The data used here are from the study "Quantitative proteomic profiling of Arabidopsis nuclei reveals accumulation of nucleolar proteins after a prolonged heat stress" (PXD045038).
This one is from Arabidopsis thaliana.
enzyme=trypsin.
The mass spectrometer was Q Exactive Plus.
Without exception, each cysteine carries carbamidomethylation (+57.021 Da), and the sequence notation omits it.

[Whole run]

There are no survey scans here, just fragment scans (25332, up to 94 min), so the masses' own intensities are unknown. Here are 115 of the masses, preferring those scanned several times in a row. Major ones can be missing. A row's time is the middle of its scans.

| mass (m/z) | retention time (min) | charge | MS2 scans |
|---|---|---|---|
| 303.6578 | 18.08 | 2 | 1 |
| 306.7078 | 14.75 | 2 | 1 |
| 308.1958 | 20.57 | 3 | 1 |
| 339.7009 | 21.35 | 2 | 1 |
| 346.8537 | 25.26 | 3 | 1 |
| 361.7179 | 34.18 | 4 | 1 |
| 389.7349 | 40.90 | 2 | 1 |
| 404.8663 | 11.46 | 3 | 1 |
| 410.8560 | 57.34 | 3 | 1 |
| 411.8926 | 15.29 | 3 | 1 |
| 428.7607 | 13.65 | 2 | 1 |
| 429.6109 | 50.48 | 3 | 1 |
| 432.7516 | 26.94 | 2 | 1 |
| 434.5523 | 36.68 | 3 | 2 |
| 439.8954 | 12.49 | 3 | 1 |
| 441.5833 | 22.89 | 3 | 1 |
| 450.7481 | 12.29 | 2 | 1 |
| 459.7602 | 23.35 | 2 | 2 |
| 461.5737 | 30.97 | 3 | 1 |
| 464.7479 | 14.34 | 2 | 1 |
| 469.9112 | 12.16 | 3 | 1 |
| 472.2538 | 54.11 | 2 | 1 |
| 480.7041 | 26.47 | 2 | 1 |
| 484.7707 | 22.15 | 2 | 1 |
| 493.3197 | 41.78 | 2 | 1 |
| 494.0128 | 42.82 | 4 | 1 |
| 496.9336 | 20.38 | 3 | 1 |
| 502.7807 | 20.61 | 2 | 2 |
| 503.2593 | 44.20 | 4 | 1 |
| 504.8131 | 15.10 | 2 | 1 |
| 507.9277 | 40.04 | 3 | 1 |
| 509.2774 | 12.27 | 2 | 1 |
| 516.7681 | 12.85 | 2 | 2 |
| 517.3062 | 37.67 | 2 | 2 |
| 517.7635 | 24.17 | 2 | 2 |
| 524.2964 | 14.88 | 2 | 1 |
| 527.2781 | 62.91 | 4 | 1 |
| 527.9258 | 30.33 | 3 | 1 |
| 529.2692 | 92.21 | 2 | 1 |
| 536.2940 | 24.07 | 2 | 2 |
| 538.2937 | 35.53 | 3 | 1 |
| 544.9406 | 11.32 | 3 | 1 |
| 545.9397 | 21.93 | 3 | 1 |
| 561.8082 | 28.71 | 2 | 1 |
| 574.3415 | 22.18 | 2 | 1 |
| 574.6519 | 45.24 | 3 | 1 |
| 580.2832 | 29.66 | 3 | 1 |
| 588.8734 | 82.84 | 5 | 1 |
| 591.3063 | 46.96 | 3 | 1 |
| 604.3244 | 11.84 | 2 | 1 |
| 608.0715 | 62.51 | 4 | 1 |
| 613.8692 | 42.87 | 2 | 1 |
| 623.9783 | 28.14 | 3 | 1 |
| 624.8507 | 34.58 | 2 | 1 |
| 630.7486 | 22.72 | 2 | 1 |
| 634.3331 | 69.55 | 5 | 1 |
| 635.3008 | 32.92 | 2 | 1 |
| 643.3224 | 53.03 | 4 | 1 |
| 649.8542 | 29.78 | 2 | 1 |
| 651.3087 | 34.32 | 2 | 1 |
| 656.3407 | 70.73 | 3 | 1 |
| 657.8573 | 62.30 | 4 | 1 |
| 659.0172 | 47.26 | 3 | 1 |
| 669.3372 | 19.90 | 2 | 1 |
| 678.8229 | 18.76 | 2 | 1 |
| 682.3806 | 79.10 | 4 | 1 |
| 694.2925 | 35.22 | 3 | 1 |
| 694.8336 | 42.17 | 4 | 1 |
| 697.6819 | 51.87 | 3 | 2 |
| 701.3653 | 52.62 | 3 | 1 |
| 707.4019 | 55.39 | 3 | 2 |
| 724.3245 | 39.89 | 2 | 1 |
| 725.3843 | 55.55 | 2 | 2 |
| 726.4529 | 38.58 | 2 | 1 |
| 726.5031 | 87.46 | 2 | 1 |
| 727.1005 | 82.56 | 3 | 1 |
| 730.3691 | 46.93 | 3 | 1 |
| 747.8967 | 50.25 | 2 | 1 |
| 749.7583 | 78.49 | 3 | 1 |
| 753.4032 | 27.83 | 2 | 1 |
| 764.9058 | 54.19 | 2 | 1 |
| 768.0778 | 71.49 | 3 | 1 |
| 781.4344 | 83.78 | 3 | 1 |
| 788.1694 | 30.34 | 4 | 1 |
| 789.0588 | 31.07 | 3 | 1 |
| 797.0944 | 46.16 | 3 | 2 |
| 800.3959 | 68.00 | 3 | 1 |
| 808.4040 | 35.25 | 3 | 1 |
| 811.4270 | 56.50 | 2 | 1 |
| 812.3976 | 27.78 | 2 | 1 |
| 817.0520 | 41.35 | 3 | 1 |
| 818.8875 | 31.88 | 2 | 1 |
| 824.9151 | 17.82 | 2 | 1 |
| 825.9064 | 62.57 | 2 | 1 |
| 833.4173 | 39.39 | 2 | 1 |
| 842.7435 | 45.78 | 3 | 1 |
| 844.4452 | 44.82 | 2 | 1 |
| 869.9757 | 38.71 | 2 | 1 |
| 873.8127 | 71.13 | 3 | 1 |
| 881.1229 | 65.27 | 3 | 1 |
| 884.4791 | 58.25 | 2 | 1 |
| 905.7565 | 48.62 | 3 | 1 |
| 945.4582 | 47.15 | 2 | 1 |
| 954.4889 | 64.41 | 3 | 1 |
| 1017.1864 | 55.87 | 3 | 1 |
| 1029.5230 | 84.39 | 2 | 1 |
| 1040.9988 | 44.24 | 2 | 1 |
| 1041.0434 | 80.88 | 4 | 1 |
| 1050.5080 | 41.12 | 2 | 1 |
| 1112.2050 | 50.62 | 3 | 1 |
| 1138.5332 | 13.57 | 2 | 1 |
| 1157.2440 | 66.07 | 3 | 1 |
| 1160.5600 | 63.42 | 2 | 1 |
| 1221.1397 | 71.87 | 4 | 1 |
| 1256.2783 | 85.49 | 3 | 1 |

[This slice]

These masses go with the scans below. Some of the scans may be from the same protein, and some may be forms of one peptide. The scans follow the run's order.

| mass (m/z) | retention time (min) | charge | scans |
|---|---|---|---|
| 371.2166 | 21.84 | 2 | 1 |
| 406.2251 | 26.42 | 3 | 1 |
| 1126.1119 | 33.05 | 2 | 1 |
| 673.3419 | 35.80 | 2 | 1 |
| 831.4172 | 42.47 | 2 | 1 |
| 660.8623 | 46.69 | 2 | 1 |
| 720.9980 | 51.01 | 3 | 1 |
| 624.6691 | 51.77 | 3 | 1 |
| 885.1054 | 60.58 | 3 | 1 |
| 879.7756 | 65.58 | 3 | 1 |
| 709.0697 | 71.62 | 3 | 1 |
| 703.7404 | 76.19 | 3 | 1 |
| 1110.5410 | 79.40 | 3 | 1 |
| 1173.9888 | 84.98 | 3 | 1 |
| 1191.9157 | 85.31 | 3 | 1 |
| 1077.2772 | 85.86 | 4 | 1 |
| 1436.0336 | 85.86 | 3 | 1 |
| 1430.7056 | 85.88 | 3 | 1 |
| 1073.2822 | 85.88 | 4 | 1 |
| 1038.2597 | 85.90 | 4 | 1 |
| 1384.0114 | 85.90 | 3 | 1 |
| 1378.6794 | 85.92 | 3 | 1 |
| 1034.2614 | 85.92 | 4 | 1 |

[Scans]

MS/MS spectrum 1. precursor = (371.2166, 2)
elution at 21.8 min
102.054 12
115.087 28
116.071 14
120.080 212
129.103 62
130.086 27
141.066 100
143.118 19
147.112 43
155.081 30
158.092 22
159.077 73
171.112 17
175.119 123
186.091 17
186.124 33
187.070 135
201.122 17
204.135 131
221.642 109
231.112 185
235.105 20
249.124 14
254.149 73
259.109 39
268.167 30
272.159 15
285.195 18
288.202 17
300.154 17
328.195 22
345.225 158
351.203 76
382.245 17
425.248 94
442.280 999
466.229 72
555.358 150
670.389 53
Interpretation: ADLPGLR [99%]
From: 17.6 kDa class I heat shock protein 3 (HSP17.6C, P13853)
Peak annotations:
442.28  y(4)
345.23  y(3)
555.36  y(5)
187.07  b(2)
175.12  y(1)
221.64  y(4)²⁺
425.25  y(4)-NH3
159.08  a(2)
670.39  y(6)
268.17  int LPG
155.08  int PG
158.09  y(1)-NH3
328.20  y(3)-NH3
143.12  int GL-CO
288.20  y(2)
171.11  int GL
300.15  b(3)
272.16  a(3)

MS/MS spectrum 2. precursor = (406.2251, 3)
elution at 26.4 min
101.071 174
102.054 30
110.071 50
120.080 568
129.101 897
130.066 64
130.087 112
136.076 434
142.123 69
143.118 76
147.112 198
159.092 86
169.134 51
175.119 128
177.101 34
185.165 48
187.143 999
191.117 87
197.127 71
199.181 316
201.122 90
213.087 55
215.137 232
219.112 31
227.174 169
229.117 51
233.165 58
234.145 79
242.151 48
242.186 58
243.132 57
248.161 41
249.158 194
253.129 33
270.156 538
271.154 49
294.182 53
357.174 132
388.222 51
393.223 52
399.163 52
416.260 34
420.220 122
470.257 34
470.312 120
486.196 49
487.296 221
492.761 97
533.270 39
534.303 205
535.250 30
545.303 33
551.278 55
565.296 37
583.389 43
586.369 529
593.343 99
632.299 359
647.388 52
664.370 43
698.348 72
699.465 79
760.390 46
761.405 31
Interpretation: TIELKPDWSK [99%]
From: Hsp70-Hsp90 organizing protein 3 (HOP3, Q9STH1)
Peak annotations:
187.14  a(2)
129.10  y(1)-H2O
632.30  y(5)
215.14  b(2)
147.11  y(1)
420.22  y(3)
130.09  y(1)-NH3
492.76  y(8)-H2O²⁺
159.09  Imm-W
234.15  y(2)
197.13  b(2)-H2O
399.16  int PDW
486.20  int PDWS
760.39  y(6)
535.25  y(4)
102.05  Imm-E

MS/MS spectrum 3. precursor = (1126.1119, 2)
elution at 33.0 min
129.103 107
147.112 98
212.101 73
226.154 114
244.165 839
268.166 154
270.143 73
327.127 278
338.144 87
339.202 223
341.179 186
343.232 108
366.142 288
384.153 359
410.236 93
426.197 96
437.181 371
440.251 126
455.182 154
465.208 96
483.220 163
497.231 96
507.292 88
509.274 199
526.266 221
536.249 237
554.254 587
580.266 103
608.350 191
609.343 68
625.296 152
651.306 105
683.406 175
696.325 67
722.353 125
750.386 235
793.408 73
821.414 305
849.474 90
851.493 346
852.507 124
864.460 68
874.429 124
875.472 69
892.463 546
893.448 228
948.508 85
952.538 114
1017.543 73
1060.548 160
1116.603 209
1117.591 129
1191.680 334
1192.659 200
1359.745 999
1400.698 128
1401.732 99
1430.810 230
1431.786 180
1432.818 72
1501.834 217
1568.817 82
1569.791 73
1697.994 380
Interpretation: GPGGDVAPVAAPAPAATPAPTAAVPK [98%]
From: Large ribosomal subunit protein eL19x (RPL19A, Q9SRX2)
Peak annotations:
1359.75  y(15)
244.17  y(2)
554.25  b(7)
892.46  b(11)
384.15  b(5)
851.49  y(9)
1191.68  y(13)
821.41  b(10)
366.14  b(5)-H2O
327.13  int PGGD
536.25  b(7)-H2O
750.39  b(9)
1430.81  y(16)
339.20  int APVA
1501.83  y(17)
341.18  int PAAT
683.41  y(7)
483.22  b(6)
1060.55  b(13)
268.17  int VAP
1117.59  precursor-NH3²⁺
1400.70  b(17)
440.25  int PTAAV
874.43  b(11)-H2O
226.15  y(2)-H2O
952.54  y(10)
343.23  y(3)
129.10  y(1)-H2O
651.31  b(8)
147.11  y(1)
465.21  b(6)-H2O
426.20  int PGGDV
497.23  int PGGDVA
849.47  y(19)²⁺
507.29  int PVAAPA
1568.82  b(19)
270.14  int ATP
212.10  b(3)
864.46  a(11)

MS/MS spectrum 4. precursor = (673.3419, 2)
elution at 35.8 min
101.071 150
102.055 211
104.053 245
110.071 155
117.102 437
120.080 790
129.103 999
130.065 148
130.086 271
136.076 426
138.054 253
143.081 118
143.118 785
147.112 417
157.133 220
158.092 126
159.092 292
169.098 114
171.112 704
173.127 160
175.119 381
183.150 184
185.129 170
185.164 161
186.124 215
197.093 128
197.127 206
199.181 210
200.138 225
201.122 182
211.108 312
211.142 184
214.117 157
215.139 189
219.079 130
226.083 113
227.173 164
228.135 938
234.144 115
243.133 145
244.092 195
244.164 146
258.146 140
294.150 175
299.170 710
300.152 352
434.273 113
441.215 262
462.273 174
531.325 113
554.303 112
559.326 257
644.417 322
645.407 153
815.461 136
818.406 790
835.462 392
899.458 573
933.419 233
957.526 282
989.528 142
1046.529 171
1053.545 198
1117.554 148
Interpretation: GLEIDPSNEMLK [90%]
From: Hsp70-Hsp90 organizing protein 3 (HOP3, Q9STH1)
Peak annotations:
129.10  y(1)-H2O
818.41  y(7)
143.12  a(2)
171.11  b(2)
147.11  y(1)
300.15  b(3)
130.09  y(1)-NH3
104.05  Imm-M
933.42  y(8)
102.06  Imm-E
1046.53  y(9)

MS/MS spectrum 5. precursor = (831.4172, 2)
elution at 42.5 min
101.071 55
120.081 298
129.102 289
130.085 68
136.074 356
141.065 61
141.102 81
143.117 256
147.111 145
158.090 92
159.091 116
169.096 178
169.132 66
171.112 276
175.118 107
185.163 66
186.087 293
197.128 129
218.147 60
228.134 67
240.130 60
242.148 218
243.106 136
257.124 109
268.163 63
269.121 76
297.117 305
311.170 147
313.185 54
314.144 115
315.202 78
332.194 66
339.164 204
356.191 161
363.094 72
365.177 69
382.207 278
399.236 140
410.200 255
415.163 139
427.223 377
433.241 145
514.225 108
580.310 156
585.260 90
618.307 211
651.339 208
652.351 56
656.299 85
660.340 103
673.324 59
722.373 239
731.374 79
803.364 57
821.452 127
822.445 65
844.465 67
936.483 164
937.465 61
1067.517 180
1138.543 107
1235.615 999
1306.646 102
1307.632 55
Interpretation: GLANAPAMDVAAFTNAK [99%]
From: 17.6 kDa class I heat shock protein 3 (HSP17.6C, P13853)
Peak annotations:
1235.62  y(12)
427.22  b(5)
120.08  Imm-F
186.09  int AN
129.10  y(1)-H2O
171.11  b(2)
143.12  a(2)
410.20  b(5)-NH3
722.37  y(7)
242.15  b(3)
618.31  y(12)²⁺
651.34  y(6)
339.16  b(4)-NH3
1067.52  y(10)
169.10  int AP
936.48  y(9)
356.19  b(4)
580.31  y(5)
147.11  y(1)
433.24  y(4)
399.24  a(5)
415.16  int PAMD
821.45  y(8)
257.12  int ANA
1138.54  y(11)
1306.65  y(13)
158.09  int AN-CO
141.10  int AP-CO
130.09  y(1)-NH3
332.19  y(3)
218.15  y(2)

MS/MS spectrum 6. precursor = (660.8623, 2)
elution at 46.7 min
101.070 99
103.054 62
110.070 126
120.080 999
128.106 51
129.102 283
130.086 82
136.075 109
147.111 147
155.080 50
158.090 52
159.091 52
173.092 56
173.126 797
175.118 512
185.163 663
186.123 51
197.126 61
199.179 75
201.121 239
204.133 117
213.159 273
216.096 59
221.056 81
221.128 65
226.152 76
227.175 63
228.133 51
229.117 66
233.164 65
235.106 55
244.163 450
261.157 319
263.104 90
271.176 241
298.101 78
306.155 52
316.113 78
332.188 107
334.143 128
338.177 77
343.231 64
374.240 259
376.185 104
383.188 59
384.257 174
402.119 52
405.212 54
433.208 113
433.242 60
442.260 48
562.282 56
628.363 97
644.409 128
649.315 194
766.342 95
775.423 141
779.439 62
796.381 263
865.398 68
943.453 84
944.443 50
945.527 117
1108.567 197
Interpretation: unknown
Some peaks fit a peptide that may have been co-isolated: TVGGGDDAFNTFFSETGAGK, 3+, precursor 659.96. Ions: y(1) 147.11, y(2) 204.13, y(5) 433.24, y(6) 562.28, y(7) 649.32, y(8) 796.38, y(9) 943.45

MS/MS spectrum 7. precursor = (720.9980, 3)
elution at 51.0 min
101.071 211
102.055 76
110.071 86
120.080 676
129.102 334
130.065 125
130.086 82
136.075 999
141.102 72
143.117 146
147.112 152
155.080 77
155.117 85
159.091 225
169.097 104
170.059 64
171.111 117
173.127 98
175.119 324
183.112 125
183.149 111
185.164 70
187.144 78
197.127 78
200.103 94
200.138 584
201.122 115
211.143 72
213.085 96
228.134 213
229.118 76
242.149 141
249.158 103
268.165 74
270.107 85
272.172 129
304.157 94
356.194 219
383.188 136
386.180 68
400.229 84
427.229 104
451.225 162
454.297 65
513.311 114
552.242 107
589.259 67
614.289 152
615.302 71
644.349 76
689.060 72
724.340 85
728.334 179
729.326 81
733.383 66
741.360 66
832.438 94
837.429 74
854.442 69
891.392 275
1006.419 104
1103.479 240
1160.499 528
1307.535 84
Interpretation: NLQAWAGLM[Oxidation]GPDYNYFER [99%]
From: PLAT domain-containing protein 1 (PLAT1, O65660)
Peak annotations:
136.08  Imm-Y
120.08  Imm-F
200.14  a(2)
1160.50  y(9)
175.12  y(1)
891.39  y(6)
1103.48  y(8)
159.09  Imm-W
356.19  b(3)
228.13  b(2)
101.07  Imm-Q
728.33  y(5)
451.23  y(3)
614.29  y(4)
143.12  int GL-CO
242.15  int LQ
171.11  int GL
552.24  y(8)²⁺
1006.42  y(7)
427.23  b(4)
213.09  int PD
200.10  int QA
304.16  y(2)
724.34  b(7)-NH3
270.11  int GPD
1307.54  y(10)
155.08  int GP
102.06  Imm-E
837.43  b(8)-NH3
854.44  b(8)
386.18  int QAW
741.36  b(7)

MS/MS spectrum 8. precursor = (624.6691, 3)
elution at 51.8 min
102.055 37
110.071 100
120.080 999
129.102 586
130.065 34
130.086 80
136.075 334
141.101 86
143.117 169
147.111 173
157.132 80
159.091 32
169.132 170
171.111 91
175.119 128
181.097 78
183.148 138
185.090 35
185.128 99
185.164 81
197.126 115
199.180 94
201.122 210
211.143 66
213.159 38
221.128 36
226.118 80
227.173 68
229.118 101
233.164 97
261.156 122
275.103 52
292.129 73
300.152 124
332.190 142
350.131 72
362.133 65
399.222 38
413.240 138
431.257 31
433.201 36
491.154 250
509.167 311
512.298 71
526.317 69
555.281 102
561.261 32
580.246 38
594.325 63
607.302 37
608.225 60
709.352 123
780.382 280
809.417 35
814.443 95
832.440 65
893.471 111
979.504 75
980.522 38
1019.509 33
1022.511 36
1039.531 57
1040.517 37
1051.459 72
Interpretation: GIKPSFTTFLADYVANK [99%]
From: At5g02050 (At5g02050, Q9LZM6)
Peak annotations:
120.08  Imm-F
129.10  y(1)-H2O
136.08  Imm-Y
780.38  y(7)
147.11  y(1)
143.12  a(2)
332.19  y(3)
300.15  int LAD
709.35  y(6)
261.16  y(2)
893.47  y(8)
814.44  b(8)-H2O
171.11  b(2)
141.10  b(3)-H2O²⁺
130.09  y(1)-NH3
350.13  int ADY
594.33  y(5)
431.26  y(4)

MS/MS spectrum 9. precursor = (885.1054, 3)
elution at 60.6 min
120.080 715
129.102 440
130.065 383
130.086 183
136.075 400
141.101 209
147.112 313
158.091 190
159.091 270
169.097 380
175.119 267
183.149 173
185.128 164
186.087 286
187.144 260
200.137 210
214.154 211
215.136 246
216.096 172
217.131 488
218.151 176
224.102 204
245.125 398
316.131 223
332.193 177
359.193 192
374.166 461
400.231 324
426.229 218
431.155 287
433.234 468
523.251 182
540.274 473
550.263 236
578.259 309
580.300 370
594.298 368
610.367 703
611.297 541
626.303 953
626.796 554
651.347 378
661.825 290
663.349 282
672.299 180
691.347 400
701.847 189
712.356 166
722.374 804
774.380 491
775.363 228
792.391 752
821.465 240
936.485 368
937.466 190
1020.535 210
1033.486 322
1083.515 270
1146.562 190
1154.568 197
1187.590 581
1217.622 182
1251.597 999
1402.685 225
Compared with scan 5, this peptide measures about 991.47 Da heavier. The peaks in common include that scan's y(2), y(3), y(4), y(5), y(6), y(7), y(8) and y(9).
Interpretation: PFEGFLTPSGLANAPAM[Oxidation]DVAAFTNAK [98%]
From: 17.6 kDa class I heat shock protein 3 (HSP17.6C, P13853)
Peak annotations:
1251.60  y(12)
626.30  y(12)²⁺
722.37  y(7)
792.39  b(7)
120.08  Imm-F
774.38  b(7)-H2O
217.13  a(2)
540.27  int PSGLAN
433.23  y(4)
374.17  b(3)
129.10  y(1)-H2O
691.35  b(6)
245.13  b(2)
169.10  int AP
651.35  y(6)
580.30  y(5)
936.49  y(9)
1033.49  b(10)
147.11  y(1)
578.26  b(5)
661.83  y(13)²⁺
186.09  int AN
663.35  a(6)
1083.52  y(10)
821.47  y(8)
550.26  a(5)
1402.69  b(14)
316.13  int PAM[Oxidation]
200.14  y(2)-H2O
141.10  int AP-CO
1154.57  y(11)
1146.56  b(11)
158.09  int AN-CO
130.09  y(1)-NH3
1217.62  b(12)
332.19  y(3)
218.15  y(2)
216.10  int TN
185.13  int LA

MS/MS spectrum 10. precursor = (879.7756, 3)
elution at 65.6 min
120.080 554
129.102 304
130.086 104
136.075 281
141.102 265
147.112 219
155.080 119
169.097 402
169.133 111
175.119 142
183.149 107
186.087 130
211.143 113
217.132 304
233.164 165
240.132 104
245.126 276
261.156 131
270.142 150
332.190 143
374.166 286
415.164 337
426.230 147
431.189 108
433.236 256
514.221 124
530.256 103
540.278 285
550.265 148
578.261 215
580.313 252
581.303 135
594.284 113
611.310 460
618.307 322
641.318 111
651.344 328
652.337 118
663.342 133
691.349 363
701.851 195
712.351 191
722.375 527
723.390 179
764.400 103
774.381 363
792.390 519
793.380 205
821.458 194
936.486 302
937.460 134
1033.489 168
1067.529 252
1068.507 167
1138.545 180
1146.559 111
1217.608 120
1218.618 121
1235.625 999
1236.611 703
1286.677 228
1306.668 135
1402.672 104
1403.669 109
Against scan 9, the neutral mass is about 15.99 Da lighter. Shared peaks include that scan's y(1), y(3), y(4), y(5), y(6), y(7), y(8) and y(9). Shifted by that mass, divided by the ion's charge: that scan's y(10) to 1067.53, y(12) to 1235.63, y(12)²⁺ to 618.31.
Interpretation: PFEGFLTPSGLANAPAMDVAAFTNAK [99%]
From: 17.6 kDa class I heat shock protein 3 (HSP17.6C, P13853)
Peak annotations:
1235.63  y(12)
120.08  Imm-F
722.38  y(7)
792.39  b(7)
169.10  int AP
691.35  b(6)
774.38  b(7)-H2O
415.16  int PAMD
651.34  y(6)
618.31  y(12)²⁺
129.10  y(1)-H2O
217.13  a(2)
936.49  y(9)
374.17  b(3)
540.28  int PSGLAN
245.13  b(2)
141.10  int AP-CO
433.24  y(4)
580.31  y(5)
1067.53  y(10)
147.11  y(1)
578.26  b(5)
701.85  y(14)-H2O²⁺
821.46  y(8)
1138.55  y(11)
1033.49  b(10)
233.16  int FL-CO
550.27  a(5)
426.23  int PSGLA
332.19  y(3)
1306.67  y(13)
261.16  int FL
186.09  int AN
1218.62  b(12) 13C
1217.61  b(12)
1403.67  y(14)-NH3
431.19  b(4)
130.09  y(1)-NH3
1402.67  y(14)-H2O
240.13  int APA
764.40  a(7)

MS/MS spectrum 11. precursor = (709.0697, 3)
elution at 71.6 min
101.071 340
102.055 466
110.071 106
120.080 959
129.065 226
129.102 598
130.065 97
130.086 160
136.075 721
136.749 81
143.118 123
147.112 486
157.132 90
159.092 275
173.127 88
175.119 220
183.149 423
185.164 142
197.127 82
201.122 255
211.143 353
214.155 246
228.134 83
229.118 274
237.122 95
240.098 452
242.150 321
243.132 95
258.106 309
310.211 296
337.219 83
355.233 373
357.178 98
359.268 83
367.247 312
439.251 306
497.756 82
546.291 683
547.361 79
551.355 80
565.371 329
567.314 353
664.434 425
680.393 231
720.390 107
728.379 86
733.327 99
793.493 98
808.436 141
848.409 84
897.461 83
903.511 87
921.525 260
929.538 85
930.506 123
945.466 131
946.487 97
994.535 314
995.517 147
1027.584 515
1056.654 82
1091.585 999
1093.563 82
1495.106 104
Interpretation: QILPLVEQLPPLYM[Oxidation]DLVK [99%]
From: AT5g47860/MCA23_20 (MCA23.20, Q9FIJ5)
Peak annotations:
1091.59  y(9)
136.08  Imm-Y
546.29  y(9)²⁺
129.10  y(1)-H2O
1027.58  y(9)-CH4SO
147.11  y(1)
102.06  Imm-E
664.43  b(6)
355.23  b(3)
567.31  int PLVEQ
101.07  a(1)
565.37  b(5)
242.15  b(2)
994.54  y(8)
439.25  int PLVE
310.21  int PLV
921.53  b(8)
214.16  a(2)
680.39  int PLVEQL
130.09  y(1)-NH3
720.39  y(6)-CH4SO
357.18  int VEQ
793.49  b(7)
897.46  y(7)
337.22  b(3)-H2O
359.27  y(3)
547.36  b(5)-H2O

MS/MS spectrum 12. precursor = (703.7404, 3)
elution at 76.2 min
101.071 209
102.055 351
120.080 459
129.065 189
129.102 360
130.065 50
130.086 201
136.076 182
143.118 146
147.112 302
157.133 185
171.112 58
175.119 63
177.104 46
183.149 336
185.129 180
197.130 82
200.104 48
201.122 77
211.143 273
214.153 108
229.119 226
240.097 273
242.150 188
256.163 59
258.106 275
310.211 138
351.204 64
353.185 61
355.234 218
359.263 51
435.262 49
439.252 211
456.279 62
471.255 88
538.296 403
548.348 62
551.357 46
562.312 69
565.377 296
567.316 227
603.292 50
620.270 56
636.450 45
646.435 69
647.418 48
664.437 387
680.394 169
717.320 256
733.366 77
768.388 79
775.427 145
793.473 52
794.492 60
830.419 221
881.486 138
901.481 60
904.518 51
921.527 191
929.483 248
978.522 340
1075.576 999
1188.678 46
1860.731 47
Against scan 11, this peptide measures about 15.99 Da lighter. Shared peaks include scan 11's b(2), b(3), b(5), b(6), b(8), y(1) and y(3). Moved by the same mass, divided by the ion's charge: scan 11's y(7) to 881.49, y(9) to 1075.58, y(9)²⁺ to 538.30.
Interpretation: QILPLVEQLPPLYMDLVK [99%]
From: AT5g47860/MCA23_20 (MCA23.20, Q9FIJ5)
Peak annotations:
1075.58  y(9)
538.30  y(9)²⁺
664.44  b(6)
129.10  y(1)-H2O
102.06  Imm-E
978.52  y(8)
183.15  int LP-CO
147.11  y(1)
565.38  b(5)
258.11  int EQ
211.14  int LP
240.10  int EQ-H2O
717.32  int PPLYMD
229.12  int VE
355.23  b(3)
439.25  int PLVE
101.07  a(1)
130.09  y(1)-NH3
921.53  b(8)
242.15  b(2)
136.08  Imm-Y
680.39  int PLVEQL
310.21  int PLV
881.49  y(7)
214.15  a(2)
471.26  int PPLY
768.39  y(6)
201.12  int VE-CO
646.44  b(6)-H2O
548.35  b(5)-NH3
456.28  y(4)-H2O
620.27  int PLYMD
793.47  b(7)
904.52  b(8)-NH3
359.26  y(3)
435.26  b(4)-NH3
647.42  b(6)-NH3
1188.68  y(10)

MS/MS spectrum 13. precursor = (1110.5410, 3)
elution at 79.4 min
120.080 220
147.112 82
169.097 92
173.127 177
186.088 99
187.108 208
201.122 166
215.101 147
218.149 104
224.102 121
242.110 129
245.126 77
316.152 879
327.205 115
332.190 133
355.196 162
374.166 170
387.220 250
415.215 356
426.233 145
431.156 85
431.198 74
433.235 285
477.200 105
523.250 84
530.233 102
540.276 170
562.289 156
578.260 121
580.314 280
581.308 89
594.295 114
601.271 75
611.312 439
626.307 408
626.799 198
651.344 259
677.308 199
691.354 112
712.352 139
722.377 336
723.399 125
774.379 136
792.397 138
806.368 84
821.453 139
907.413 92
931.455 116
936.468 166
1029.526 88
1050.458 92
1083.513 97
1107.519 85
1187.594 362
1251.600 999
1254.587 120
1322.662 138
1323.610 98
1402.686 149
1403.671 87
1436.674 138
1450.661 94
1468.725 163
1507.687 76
Compared with scan 9, the neutral mass is about 676.31 Da heavier. Recurring here: that scan's y(5), y(6), y(7), y(8), y(9), y(10), y(12) and y(12)²⁺. Shifted by that mass: that scan's b(3) to 1050.46 (b(9) here), b(5) to 1254.59 (b(11) here), b(7) to 1468.73 (b(13) here).
Interpretation: SLDVFDPFEGFLTPSGLANAPAM[Oxidation]DVAAFTNAK [99%]
From: 17.6 kDa class I heat shock protein 3 (HSP17.6C, P13853)
Peak annotations:
1251.60  y(12)
316.15  b(3)
626.31  y(12)²⁺
1187.59  y(12)-CH4SO
415.22  b(4)
722.38  y(7)
433.24  y(4)
580.31  y(5)
651.34  y(6)
387.22  a(4)
120.08  Imm-F
187.11  int DV-CO
677.31  b(6)
173.13  a(2)
374.17  int PFE
540.28  int PSGLAN
201.12  b(2)
936.47  y(9)
1468.73  b(13)
355.20  int PSGL
562.29  b(5)
215.10  int DV
426.23  int PSGLA
821.45  y(8)
1322.66  y(13)
1436.67  y(14)
774.38  b(7)
332.19  y(3)
578.26  int PFEGF
1254.59  b(11)
931.46  y(19)²⁺
477.20  int DVFD
218.15  y(2)
186.09  int AN
1083.51  y(10)
1450.66  b(13)-H2O
1050.46  b(9)
169.10  int AP
1029.53  y(21)-H2O²⁺
431.16  int PAM[Oxidation]D
1107.52  b(10)
147.11  y(1)
245.13  int PF

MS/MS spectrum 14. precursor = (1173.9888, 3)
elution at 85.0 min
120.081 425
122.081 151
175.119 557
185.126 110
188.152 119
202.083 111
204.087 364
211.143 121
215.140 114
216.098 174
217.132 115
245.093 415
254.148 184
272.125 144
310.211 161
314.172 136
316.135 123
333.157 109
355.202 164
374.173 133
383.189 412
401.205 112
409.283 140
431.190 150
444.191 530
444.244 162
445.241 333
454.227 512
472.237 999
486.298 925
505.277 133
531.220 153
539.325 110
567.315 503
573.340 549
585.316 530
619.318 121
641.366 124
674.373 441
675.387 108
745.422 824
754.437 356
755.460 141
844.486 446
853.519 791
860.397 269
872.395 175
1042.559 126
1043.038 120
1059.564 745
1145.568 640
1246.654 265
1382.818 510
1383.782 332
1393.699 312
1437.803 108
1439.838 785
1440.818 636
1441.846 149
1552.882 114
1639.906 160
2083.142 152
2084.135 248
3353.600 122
Interpretation: EASLAIPLFSPVLVPM[Oxidation]AQSLGPLLSQVATSPTIR [90%]
From: AT5g47860/MCA23_20 (MCA23.20, Q9FIJ5)
Peak annotations:
472.24  b(5)
486.30  y(4)
745.42  y(7)
1439.84  y(14)
1059.56  y(10)
175.12  y(1)
573.34  y(5)
585.32  b(6)
444.19  int PM[Oxidation]AQ
454.23  b(5)-H2O
1382.82  y(13)
567.32  b(6)-H2O
844.49  y(8)
674.37  y(6)
120.08  Imm-F
245.09  int PM[Oxidation]
383.19  b(4)-H2O
445.24  int PLFS
2084.14  y(20) 13C
216.10  int QS
444.24  a(5)
310.21  int PVL
1639.91  y(16)
531.22  int PM[Oxidation]AQS
2083.14  y(20)
1042.56  y(10)-NH3
641.37  int PLFSPV
211.14  int IP
215.14  int TI
1552.88  y(15)
401.21  b(4)
185.13  int LA

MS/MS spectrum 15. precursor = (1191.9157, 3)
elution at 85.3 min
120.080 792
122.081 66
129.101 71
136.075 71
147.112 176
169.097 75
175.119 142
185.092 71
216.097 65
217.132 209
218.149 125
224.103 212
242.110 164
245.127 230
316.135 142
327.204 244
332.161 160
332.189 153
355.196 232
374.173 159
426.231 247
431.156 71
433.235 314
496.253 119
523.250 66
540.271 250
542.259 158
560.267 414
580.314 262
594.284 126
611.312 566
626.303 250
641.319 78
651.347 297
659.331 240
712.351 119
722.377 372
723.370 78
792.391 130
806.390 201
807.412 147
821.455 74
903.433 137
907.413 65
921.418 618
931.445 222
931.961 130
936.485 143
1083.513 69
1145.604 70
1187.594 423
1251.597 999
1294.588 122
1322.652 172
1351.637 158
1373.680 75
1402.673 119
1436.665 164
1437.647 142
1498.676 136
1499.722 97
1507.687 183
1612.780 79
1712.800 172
Compared with scan 13, this peptide measures about 244.12 Da heavier. Shared peaks include that scan's y(8), y(9), y(10), y(12), y(12)²⁺, y(13), y(14) and y(19)²⁺. Shifted by that mass: that scan's b(3) to 560.27 (b(5) here), b(4) to 659.33 (b(6) here), b(6) to 921.42 (b(8) here), b(9) to 1294.59 (b(11) here), b(10) to 1351.64 (b(12) here).
Interpretation: PFSLDVFDPFEGFLTPSGLANAPAM[Oxidation]DVAAFTNAK [98%]
From: 17.6 kDa class I heat shock protein 3 (HSP17.6C, P13853)
Peak annotations:
1251.60  y(12)
120.08  Imm-F
921.42  b(8)
1187.59  y(12)-CH4SO
560.27  b(5)
722.38  y(7)
433.24  y(4)
651.35  y(6)
580.31  y(5)
540.27  int PSGLAN
626.30  y(12)²⁺
426.23  int PSGLA
659.33  b(6)
355.20  int PSGL
245.13  b(2)
931.45  y(19)²⁺
224.10  int PSG-H2O
217.13  a(2)
806.39  b(7)
1507.69  y(15)
147.11  y(1)
1322.65  y(13)
1712.80  b(15)
1436.67  y(14)
242.11  int PSG
332.16  b(3)
542.26  y(10)²⁺
1351.64  b(12)
332.19  y(3)
936.49  y(9)
903.43  b(8)-H2O
1498.68  b(13)
218.15  y(2)
1294.59  b(11)
1612.78  y(31)-H2O²⁺
641.32  b(6)-H2O
169.10  int AP
821.46  y(8)
129.10  y(1)-H2O
431.16  int PAM[Oxidation]D
185.09  int PS
1083.51  y(10)
216.10  int TN

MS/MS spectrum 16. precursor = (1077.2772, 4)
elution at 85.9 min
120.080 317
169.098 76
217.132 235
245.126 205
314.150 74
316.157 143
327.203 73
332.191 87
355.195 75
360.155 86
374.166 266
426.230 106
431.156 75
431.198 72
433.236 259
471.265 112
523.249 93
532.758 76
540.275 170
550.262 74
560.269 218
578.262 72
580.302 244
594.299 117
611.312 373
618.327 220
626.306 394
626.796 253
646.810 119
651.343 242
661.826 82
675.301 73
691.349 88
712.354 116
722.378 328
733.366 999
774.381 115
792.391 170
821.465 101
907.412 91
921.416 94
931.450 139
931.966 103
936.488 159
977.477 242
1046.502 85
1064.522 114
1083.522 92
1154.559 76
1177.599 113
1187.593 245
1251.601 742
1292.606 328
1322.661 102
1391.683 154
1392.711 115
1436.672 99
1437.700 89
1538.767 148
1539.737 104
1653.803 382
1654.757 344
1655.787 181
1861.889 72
Compared with scan 15, this peptide measures about 732.35 Da heavier. The peaks in common include scan 15's y(8), y(9), y(10), y(12), y(12)²⁺, y(13), y(14) and y(19)²⁺. Shifted by that mass: that scan's b(2) to 977.48 (b(8) here), b(3) to 1064.52 (b(9) here), b(5) to 1292.61 (b(11) here), b(6) to 1391.68 (b(12) here), b(7) to 1538.77 (b(13) here).
Interpretation: RTNVFDPFSLDVFDPFEGFLTPSGLANAPAM[Oxidation]DVAAFTNAK [99%]
From: 17.6 kDa class I heat shock protein 3 (HSP17.6C, P13853)
Peak annotations:
733.37  b(6)
1251.60  y(12)
626.31  y(12)²⁺
1653.80  b(14)
1292.61  b(11)
722.38  y(7)
120.08  Imm-F
374.17  int PFE
433.24  y(4)
1187.59  y(12)-CH4SO
580.30  y(5)
651.34  y(6)
977.48  b(8)
217.13  int PF-CO
618.33  b(5)
560.27  int PFSLD
245.13  int PF
540.28  int PSGLAN
936.49  y(9)
1391.68  b(12)
1538.77  b(13)
931.45  y(19)²⁺
646.81  b(11)²⁺
594.30  y(12)-CH4SO²⁺
1064.52  b(9)
1177.60  b(10)
471.27  b(4)
426.23  int PSGLA
1322.66  y(13)
821.47  y(8)
1436.67  y(14)
1083.52  y(10)
332.19  y(3)
360.16  int FDP
1046.50  b(9)-H2O
661.83  y(13)²⁺
169.10  int AP
532.76  b(9)²⁺
1154.56  y(11)
355.20  int PSGL
431.16  int PAM[Oxidation]D
1861.89  y(19)
578.26  int PFEGF

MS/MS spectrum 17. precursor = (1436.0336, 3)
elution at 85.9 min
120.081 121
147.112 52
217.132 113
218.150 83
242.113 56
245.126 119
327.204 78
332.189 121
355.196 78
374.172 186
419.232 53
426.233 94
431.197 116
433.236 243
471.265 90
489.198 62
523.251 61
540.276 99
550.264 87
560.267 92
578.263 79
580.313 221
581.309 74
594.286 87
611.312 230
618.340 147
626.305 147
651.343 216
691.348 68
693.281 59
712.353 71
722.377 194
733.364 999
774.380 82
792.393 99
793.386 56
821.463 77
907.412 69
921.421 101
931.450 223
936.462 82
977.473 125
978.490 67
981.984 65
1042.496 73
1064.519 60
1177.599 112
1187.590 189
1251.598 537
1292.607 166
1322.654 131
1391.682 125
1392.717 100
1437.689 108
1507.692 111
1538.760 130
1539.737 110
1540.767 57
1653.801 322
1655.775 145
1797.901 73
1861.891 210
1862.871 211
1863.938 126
Same neutral mass as scan 16, at another charge and at about the same time. Recurring here: that scan's y(6), y(7), y(8), y(12), y(12)²⁺, y(13), y(19) and y(19)²⁺.
Interpretation: RTNVFDPFSLDVFDPFEGFLTPSGLANAPAM[Oxidation]DVAAFTNAK [99%]
From: 17.6 kDa class I heat shock protein 3 (HSP17.6C, P13853)
Peak annotations:
733.36  b(6)
1251.60  y(12)
1653.80  b(14)
433.24  y(4)
931.45  y(19)²⁺
580.31  y(5)
651.34  y(6)
1861.89  y(19)
722.38  y(7)
374.17  int PFE
1292.61  b(11)
626.31  y(12)²⁺
618.34  b(5)
1322.65  y(13)
1538.76  b(13)
977.47  b(8)
1391.68  b(12)
120.08  Imm-F
332.19  y(3)
245.13  int PF
217.13  int PF-CO
1177.60  b(10)
1507.69  y(15)
540.28  int PSGLAN
426.23  int PSGLA
560.27  int PFSLD
471.27  b(4)
218.15  y(2)
936.46  y(9)
355.20  int PSGL
821.46  y(8)
1797.90  y(19)-CH4SO
1042.50  b(18)²⁺
981.98  y(20)²⁺
489.20  int DPFE
1064.52  b(9)
242.11  int PSG
147.11  y(1)

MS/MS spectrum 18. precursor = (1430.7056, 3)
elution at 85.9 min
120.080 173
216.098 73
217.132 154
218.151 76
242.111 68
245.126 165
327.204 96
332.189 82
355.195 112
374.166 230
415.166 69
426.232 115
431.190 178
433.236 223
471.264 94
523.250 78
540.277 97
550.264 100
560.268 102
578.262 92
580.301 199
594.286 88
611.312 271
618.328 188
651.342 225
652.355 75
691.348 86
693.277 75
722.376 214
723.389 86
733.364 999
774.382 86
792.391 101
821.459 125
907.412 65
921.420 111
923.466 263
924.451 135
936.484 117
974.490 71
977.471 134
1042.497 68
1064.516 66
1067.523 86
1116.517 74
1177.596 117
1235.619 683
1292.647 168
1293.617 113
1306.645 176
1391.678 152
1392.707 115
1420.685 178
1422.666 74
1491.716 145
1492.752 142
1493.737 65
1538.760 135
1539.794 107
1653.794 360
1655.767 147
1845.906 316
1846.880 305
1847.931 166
Relative to scan 17, this peptide measures about 15.98 Da lighter. Shared peaks include scan 17's y(2), y(3), y(4), y(5), y(6), y(7), y(8) and y(9). Moved by the same mass, divided by the ion's charge: scan 17's y(12) to 1235.62, y(13) to 1306.65, y(15) to 1491.72, y(19) to 1845.91, y(19)²⁺ to 923.47.
Interpretation: RTNVFDPFSLDVFDPFEGFLTPSGLANAPAMDVAAFTNAK [99%]
From: 17.6 kDa class I heat shock protein 3 (HSP17.6C, P13853)
Peak annotations:
733.36  b(6)
1235.62  y(12)
1653.79  b(14)
1845.91  y(19)
1846.88  b(35)-H2O²⁺
923.47  y(19)²⁺
651.34  y(6)
433.24  y(4)
722.38  y(7)
580.30  y(5)
618.33  b(5)
431.19  int PFEG
1420.69  y(14)
1306.65  y(13)
120.08  Imm-F
1292.65  b(11)
245.13  int PF
217.13  int PF-CO
1391.68  b(12)
1491.72  y(15)
1492.75  b(27)²⁺
1538.76  b(13)
977.47  b(8)
821.46  y(8)
1177.60  b(10)
936.48  y(9)
426.23  int PSGLA
355.20  int PSGL
560.27  int PFSLD
540.28  int PSGLAN
471.26  b(4)
578.26  int PFEGF
1067.52  y(10)
691.35  int PFEGFL
332.19  y(3)
218.15  y(2)
216.10  int TN
415.17  int PAMD
242.11  int PSG
1042.50  b(18)²⁺
1064.52  b(9)

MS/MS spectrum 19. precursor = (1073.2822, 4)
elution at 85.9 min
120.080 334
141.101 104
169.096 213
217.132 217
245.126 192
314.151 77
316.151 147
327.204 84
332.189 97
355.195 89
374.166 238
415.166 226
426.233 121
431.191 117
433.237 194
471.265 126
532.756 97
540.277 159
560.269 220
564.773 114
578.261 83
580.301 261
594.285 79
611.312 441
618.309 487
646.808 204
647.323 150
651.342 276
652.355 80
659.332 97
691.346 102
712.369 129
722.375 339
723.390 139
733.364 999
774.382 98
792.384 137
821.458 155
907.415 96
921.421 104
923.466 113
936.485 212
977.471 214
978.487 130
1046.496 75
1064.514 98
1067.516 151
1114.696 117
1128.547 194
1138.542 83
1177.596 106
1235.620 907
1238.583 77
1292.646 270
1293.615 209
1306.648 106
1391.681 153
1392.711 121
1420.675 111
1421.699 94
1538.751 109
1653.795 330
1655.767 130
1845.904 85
Same neutral mass as scan 18, in a different charge state and at about the same time. Shared peaks include that scan's y(8), y(9), y(10), y(12), y(13), y(14), y(19) and y(19)²⁺.
Interpretation: RTNVFDPFSLDVFDPFEGFLTPSGLANAPAMDVAAFTNAK [99%]
From: 17.6 kDa class I heat shock protein 3 (HSP17.6C, P13853)
Peak annotations:
733.36  b(6)
1235.62  y(12)
618.31  y(12)²⁺
722.38  y(7)
120.08  Imm-F
1653.80  b(14)
651.34  y(6)
1292.65  b(11)
580.30  y(5)
374.17  int PFE
560.27  int PFSLD
217.13  int PF-CO
977.47  b(8)
169.10  int AP
936.49  y(9)
646.81  b(11)²⁺
433.24  y(4)
245.13  int PF
540.28  int PSGLAN
821.46  y(8)
1391.68  b(12)
1067.52  y(10)
316.15  int SLD
471.27  b(4)
426.23  int PSGLA
431.19  int PFEG
923.47  y(19)²⁺
1420.68  y(14)
1538.75  b(13)
1306.65  y(13)
1177.60  b(10)
141.10  int AP-CO
1064.51  b(9)
332.19  y(3)
532.76  b(9)²⁺
659.33  int PFSLDV
355.20  int PSGL
1845.90  y(19)
1138.54  y(11)
578.26  int PFEGF
1046.50  b(9)-H2O

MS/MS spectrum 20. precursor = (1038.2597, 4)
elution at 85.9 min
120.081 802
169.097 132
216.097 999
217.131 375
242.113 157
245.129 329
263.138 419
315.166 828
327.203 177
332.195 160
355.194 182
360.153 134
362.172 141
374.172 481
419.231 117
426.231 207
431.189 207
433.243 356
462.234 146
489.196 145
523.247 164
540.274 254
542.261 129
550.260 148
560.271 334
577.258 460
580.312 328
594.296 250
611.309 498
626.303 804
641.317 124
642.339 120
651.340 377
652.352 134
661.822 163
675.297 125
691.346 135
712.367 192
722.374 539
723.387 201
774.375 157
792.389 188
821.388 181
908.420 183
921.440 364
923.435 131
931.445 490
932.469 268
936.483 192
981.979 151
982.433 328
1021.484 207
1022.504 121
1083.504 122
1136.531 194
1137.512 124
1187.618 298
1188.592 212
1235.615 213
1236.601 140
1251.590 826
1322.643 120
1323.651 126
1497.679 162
Compared with scan 17, this peptide measures about 156.07 Da lighter. Recurring here: scan 17's y(6), y(7), y(9), y(12), y(12)²⁺, y(13), y(19)²⁺ and y(20)²⁺. Shifted by that mass: that scan's b(8) to 821.39 (b(7) here), b(11) to 1136.53 (b(10) here), b(12) to 1235.62 (b(11) here).
Interpretation: TNVFDPFSLDVFDPFEGFLTPSGLANAPAM[Oxidation]DVAAFTNAK [90%]
From: 17.6 kDa class I heat shock protein 3 (HSP17.6C, P13853)
Peak annotations:
216.10  b(2)
315.17  b(3)
1251.59  y(12)
626.30  y(12)²⁺
120.08  Imm-F
722.37  y(7)
931.45  y(19)²⁺
374.17  int PFE
577.26  b(5)
651.34  y(6)
217.13  int PF-CO
433.24  y(4)
560.27  int PFSLD
245.13  int PF
580.31  y(5)
540.27  int PSGLAN
1235.62  b(11)
426.23  int PSGLA
431.19  int PFEG
1021.48  b(9)
1136.53  b(10)
936.48  y(9)
908.42  b(8)
355.19  int PSGL
821.39  b(7)
661.82  y(13)²⁺
1497.68  b(13)
332.20  y(3)
242.11  int PSG
981.98  y(20)²⁺
462.23  b(4)
489.20  int DPFE
362.17  int VFD
691.35  int PFEGFL
360.15  int FDP
169.10  int AP
542.26  y(10)²⁺
1323.65  y(13) 13C
1137.51  y(11)-NH3
1083.50  y(10)
1322.64  y(13)
419.23  int GFLT

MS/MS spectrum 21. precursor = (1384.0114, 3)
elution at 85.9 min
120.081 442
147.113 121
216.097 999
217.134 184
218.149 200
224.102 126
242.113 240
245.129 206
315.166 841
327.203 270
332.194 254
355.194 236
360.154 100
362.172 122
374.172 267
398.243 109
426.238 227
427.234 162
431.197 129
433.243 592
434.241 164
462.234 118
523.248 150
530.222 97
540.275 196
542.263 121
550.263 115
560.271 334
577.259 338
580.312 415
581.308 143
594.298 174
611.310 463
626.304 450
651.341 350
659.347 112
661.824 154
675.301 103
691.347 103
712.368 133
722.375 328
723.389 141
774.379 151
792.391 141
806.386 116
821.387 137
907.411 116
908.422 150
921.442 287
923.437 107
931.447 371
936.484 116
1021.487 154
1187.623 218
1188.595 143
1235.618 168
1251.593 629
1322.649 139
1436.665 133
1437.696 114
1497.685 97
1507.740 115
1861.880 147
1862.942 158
The same neutral mass as scan 20, at another charge and at about the same time. Recurring here: scan 20's y(7), y(9), y(10)²⁺, y(12), y(12)²⁺, y(13), y(13)²⁺ and y(19)²⁺.
Interpretation: TNVFDPFSLDVFDPFEGFLTPSGLANAPAM[Oxidation]DVAAFTNAK [90%]
From: 17.6 kDa class I heat shock protein 3 (HSP17.6C, P13853)
Peak annotations:
216.10  b(2)
315.17  b(3)
1251.59  y(12)
433.24  y(4)
626.30  y(12)²⁺
120.08  Imm-F
580.31  y(5)
931.45  y(19)²⁺
651.34  y(6)
577.26  b(5)
560.27  int PFSLD
722.38  y(7)
374.17  int PFE
332.19  y(3)
242.11  int PSG
355.19  int PSGL
245.13  int PF
218.15  y(2)
540.28  int PSGLAN
217.13  int PF-CO
1235.62  b(11)
434.24  a(4)
661.82  y(13)²⁺
1021.49  b(9)
908.42  b(8)
1861.88  y(19)
1322.65  y(13)
821.39  b(7)
1436.67  y(14)
224.10  int PSG-H2O
362.17  int VFD
147.11  y(1)
542.26  y(10)²⁺
462.23  b(4)
936.48  y(9)
1507.74  y(15)
691.35  int PFEGFL
360.15  int FDP
1497.69  b(13)

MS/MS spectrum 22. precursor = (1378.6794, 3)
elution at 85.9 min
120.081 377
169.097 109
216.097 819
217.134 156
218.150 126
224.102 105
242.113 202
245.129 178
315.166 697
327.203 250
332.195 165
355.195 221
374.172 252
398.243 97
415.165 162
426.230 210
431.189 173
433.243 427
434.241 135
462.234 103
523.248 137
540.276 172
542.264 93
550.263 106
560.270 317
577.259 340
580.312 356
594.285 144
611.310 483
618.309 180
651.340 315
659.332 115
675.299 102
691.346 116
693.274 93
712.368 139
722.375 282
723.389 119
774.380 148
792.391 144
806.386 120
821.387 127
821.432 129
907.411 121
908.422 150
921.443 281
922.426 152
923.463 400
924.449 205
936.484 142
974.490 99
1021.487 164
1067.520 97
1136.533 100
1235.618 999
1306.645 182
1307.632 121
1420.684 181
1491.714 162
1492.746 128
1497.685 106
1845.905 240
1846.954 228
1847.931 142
Compared with scan 20, the neutral mass is about 15.99 Da lighter. Shared peaks include scan 20's b(11), b(13), y(3), y(4), y(5), y(6), y(7) and y(9). Shifted by that mass, divided by the ion's charge: that scan's y(10) to 1067.52, y(12)²⁺ to 618.31, y(13) to 1306.65, y(19)²⁺ to 923.46.
Interpretation: TNVFDPFSLDVFDPFEGFLTPSGLANAPAMDVAAFTNAK [90%]
From: 17.6 kDa class I heat shock protein 3 (HSP17.6C, P13853)
Peak annotations:
1235.62  b(11)
216.10  b(2)
315.17  b(3)
433.24  y(4)
923.46  y(19)²⁺
120.08  Imm-F
580.31  y(5)
577.26  b(5)
560.27  int PFSLD
651.34  y(6)
722.38  y(7)
374.17  int PFE
1845.91  y(19)
355.20  int PSGL
242.11  int PSG
1306.65  y(13)
1420.68  y(14)
618.31  y(12)²⁺
245.13  int PF
431.19  int PFEG
540.28  int PSGLAN
332.20  y(3)
1021.49  b(9)
415.17  int PAMD
1491.71  y(15)
217.13  int PF-CO
908.42  b(8)
936.48  y(9)
434.24  a(4)
821.39  b(7)
218.15  y(2)
691.35  int PFEGFL
169.10  int AP
1497.69  b(13)
224.10  int PSG-H2O
462.23  b(4)
1136.53  b(10)
1067.52  y(10)

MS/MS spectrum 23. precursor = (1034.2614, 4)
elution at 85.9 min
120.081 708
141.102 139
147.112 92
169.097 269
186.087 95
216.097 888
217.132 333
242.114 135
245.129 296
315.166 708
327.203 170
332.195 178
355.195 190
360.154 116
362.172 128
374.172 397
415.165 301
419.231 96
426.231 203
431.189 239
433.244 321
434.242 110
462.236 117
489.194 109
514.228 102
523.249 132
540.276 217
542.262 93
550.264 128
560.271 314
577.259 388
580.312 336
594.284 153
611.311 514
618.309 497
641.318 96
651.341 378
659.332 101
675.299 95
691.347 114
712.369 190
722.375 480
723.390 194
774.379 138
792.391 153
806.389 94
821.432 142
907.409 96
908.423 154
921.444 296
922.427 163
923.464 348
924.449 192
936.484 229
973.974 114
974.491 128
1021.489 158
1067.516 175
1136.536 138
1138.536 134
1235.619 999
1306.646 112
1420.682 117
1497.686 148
The same neutral mass as scan 22, in a different charge state and at about the same time. The peaks in common include that scan's y(6), y(7), y(9), y(10), y(12)²⁺, y(13), y(14) and y(19)²⁺.
Interpretation: TNVFDPFSLDVFDPFEGFLTPSGLANAPAMDVAAFTNAK [90%]
From: 17.6 kDa class I heat shock protein 3 (HSP17.6C, P13853)
Peak annotations:
1235.62  y(12)
216.10  b(2)
315.17  b(3)
120.08  Imm-F
618.31  y(12)²⁺
722.38  y(7)
374.17  int PFE
577.26  b(5)
651.34  y(6)
923.46  y(19)²⁺
580.31  y(5)
217.13  int PF-CO
433.24  y(4)
560.27  int PFSLD
415.17  int PAMD
245.13  int PF
169.10  int AP
431.19  int PFEG
936.48  y(9)
540.28  int PSGLAN
355.20  int PSGL
332.20  y(3)
1067.52  y(10)
1021.49  b(9)
908.42  b(8)
1497.69  b(13)
141.10  int AP-CO
1136.54  b(10)
242.11  int PSG
1138.54  y(11)
362.17  int VFD
1420.68  y(14)
462.24  b(4)
360.15  int FDP
973.97  y(20)²⁺
691.35  int PFEGFL
1306.65  y(13)
434.24  a(4)
489.19  int DPFE
419.23  int GFLT
186.09  int AN
147.11  y(1)

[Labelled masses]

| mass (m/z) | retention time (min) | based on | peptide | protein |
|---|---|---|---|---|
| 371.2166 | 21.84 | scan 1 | ADLPGLR | HSP17.6C |
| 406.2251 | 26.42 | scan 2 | TIELKPDWSK | HOP3 |
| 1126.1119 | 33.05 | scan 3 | GPGGDVAPVAAPAPAATPAPTAAVPK | RPL19A |
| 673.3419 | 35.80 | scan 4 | GLEIDPSNEMLK | HOP3 |
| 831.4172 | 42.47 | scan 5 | GLANAPAMDVAAFTNAK | HSP17.6C |
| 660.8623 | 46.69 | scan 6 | not assigned | - |
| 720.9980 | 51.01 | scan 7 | NLQAWAGLM[Oxidation]GPDYNYFER | PLAT1 |
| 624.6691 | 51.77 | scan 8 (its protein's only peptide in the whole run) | GIKPSFTTFLADYVANK | At5g02050 (Q9LZM6) (rests on one peptide) |
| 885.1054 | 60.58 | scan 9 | PFEGFLTPSGLANAPAM[Oxidation]DVAAFTNAK | HSP17.6C |
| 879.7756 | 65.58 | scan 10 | PFEGFLTPSGLANAPAMDVAAFTNAK | HSP17.6C |
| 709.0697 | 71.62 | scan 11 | QILPLVEQLPPLYM[Oxidation]DLVK | MCA23.20 |
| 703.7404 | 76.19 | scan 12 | QILPLVEQLPPLYMDLVK | MCA23.20 |
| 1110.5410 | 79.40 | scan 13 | SLDVFDPFEGFLTPSGLANAPAM[Oxidation]DVAAFTNAK | HSP17.6C |
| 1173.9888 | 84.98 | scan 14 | EASLAIPLFSPVLVPM[Oxidation]AQSLGPLLSQVATSPTIR | MCA23.20 |
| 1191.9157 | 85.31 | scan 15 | PFSLDVFDPFEGFLTPSGLANAPAM[Oxidation]DVAAFTNAK | HSP17.6C |
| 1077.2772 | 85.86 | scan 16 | RTNVFDPFSLDVFDPFEGFLTPSGLANAPAM[Oxidation]DVAAFTNAK | HSP17.6C |
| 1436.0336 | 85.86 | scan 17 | RTNVFDPFSLDVFDPFEGFLTPSGLANAPAM[Oxidation]DVAAFTNAK | HSP17.6C |
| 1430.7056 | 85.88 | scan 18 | RTNVFDPFSLDVFDPFEGFLTPSGLANAPAMDVAAFTNAK | HSP17.6C |
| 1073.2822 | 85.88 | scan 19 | RTNVFDPFSLDVFDPFEGFLTPSGLANAPAMDVAAFTNAK | HSP17.6C |
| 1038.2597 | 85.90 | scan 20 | TNVFDPFSLDVFDPFEGFLTPSGLANAPAM[Oxidation]DVAAFTNAK | HSP17.6C |
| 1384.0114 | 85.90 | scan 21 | TNVFDPFSLDVFDPFEGFLTPSGLANAPAM[Oxidation]DVAAFTNAK | HSP17.6C |
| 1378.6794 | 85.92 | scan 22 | TNVFDPFSLDVFDPFEGFLTPSGLANAPAMDVAAFTNAK | HSP17.6C |
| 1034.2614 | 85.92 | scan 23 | TNVFDPFSLDVFDPFEGFLTPSGLANAPAMDVAAFTNAK | HSP17.6C |

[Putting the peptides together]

- Scans 1, 5, 9, 10, 13, 15, 16, 17, 18, 19, 20, 21, 22 and 23: 7 peptides of 17.6 kDa class I heat shock protein 3 (HSP17.6C, P13853). These scans cover residues 12-51 and 65-71 of its 157 residues.
- Scans 2 and 4: 2 peptides of Hsp70-Hsp90 organizing protein 3 (HOP3, Q9STH1). These scans cover residues 62-71 and 96-107 of its 558 residues.
- Scans 11, 12 and 14: 2 peptides of AT5g47860/MCA23_20 (MCA23.20, Q9FIJ5). These scans cover residues 212-245 and 265-282 of its 431 residues.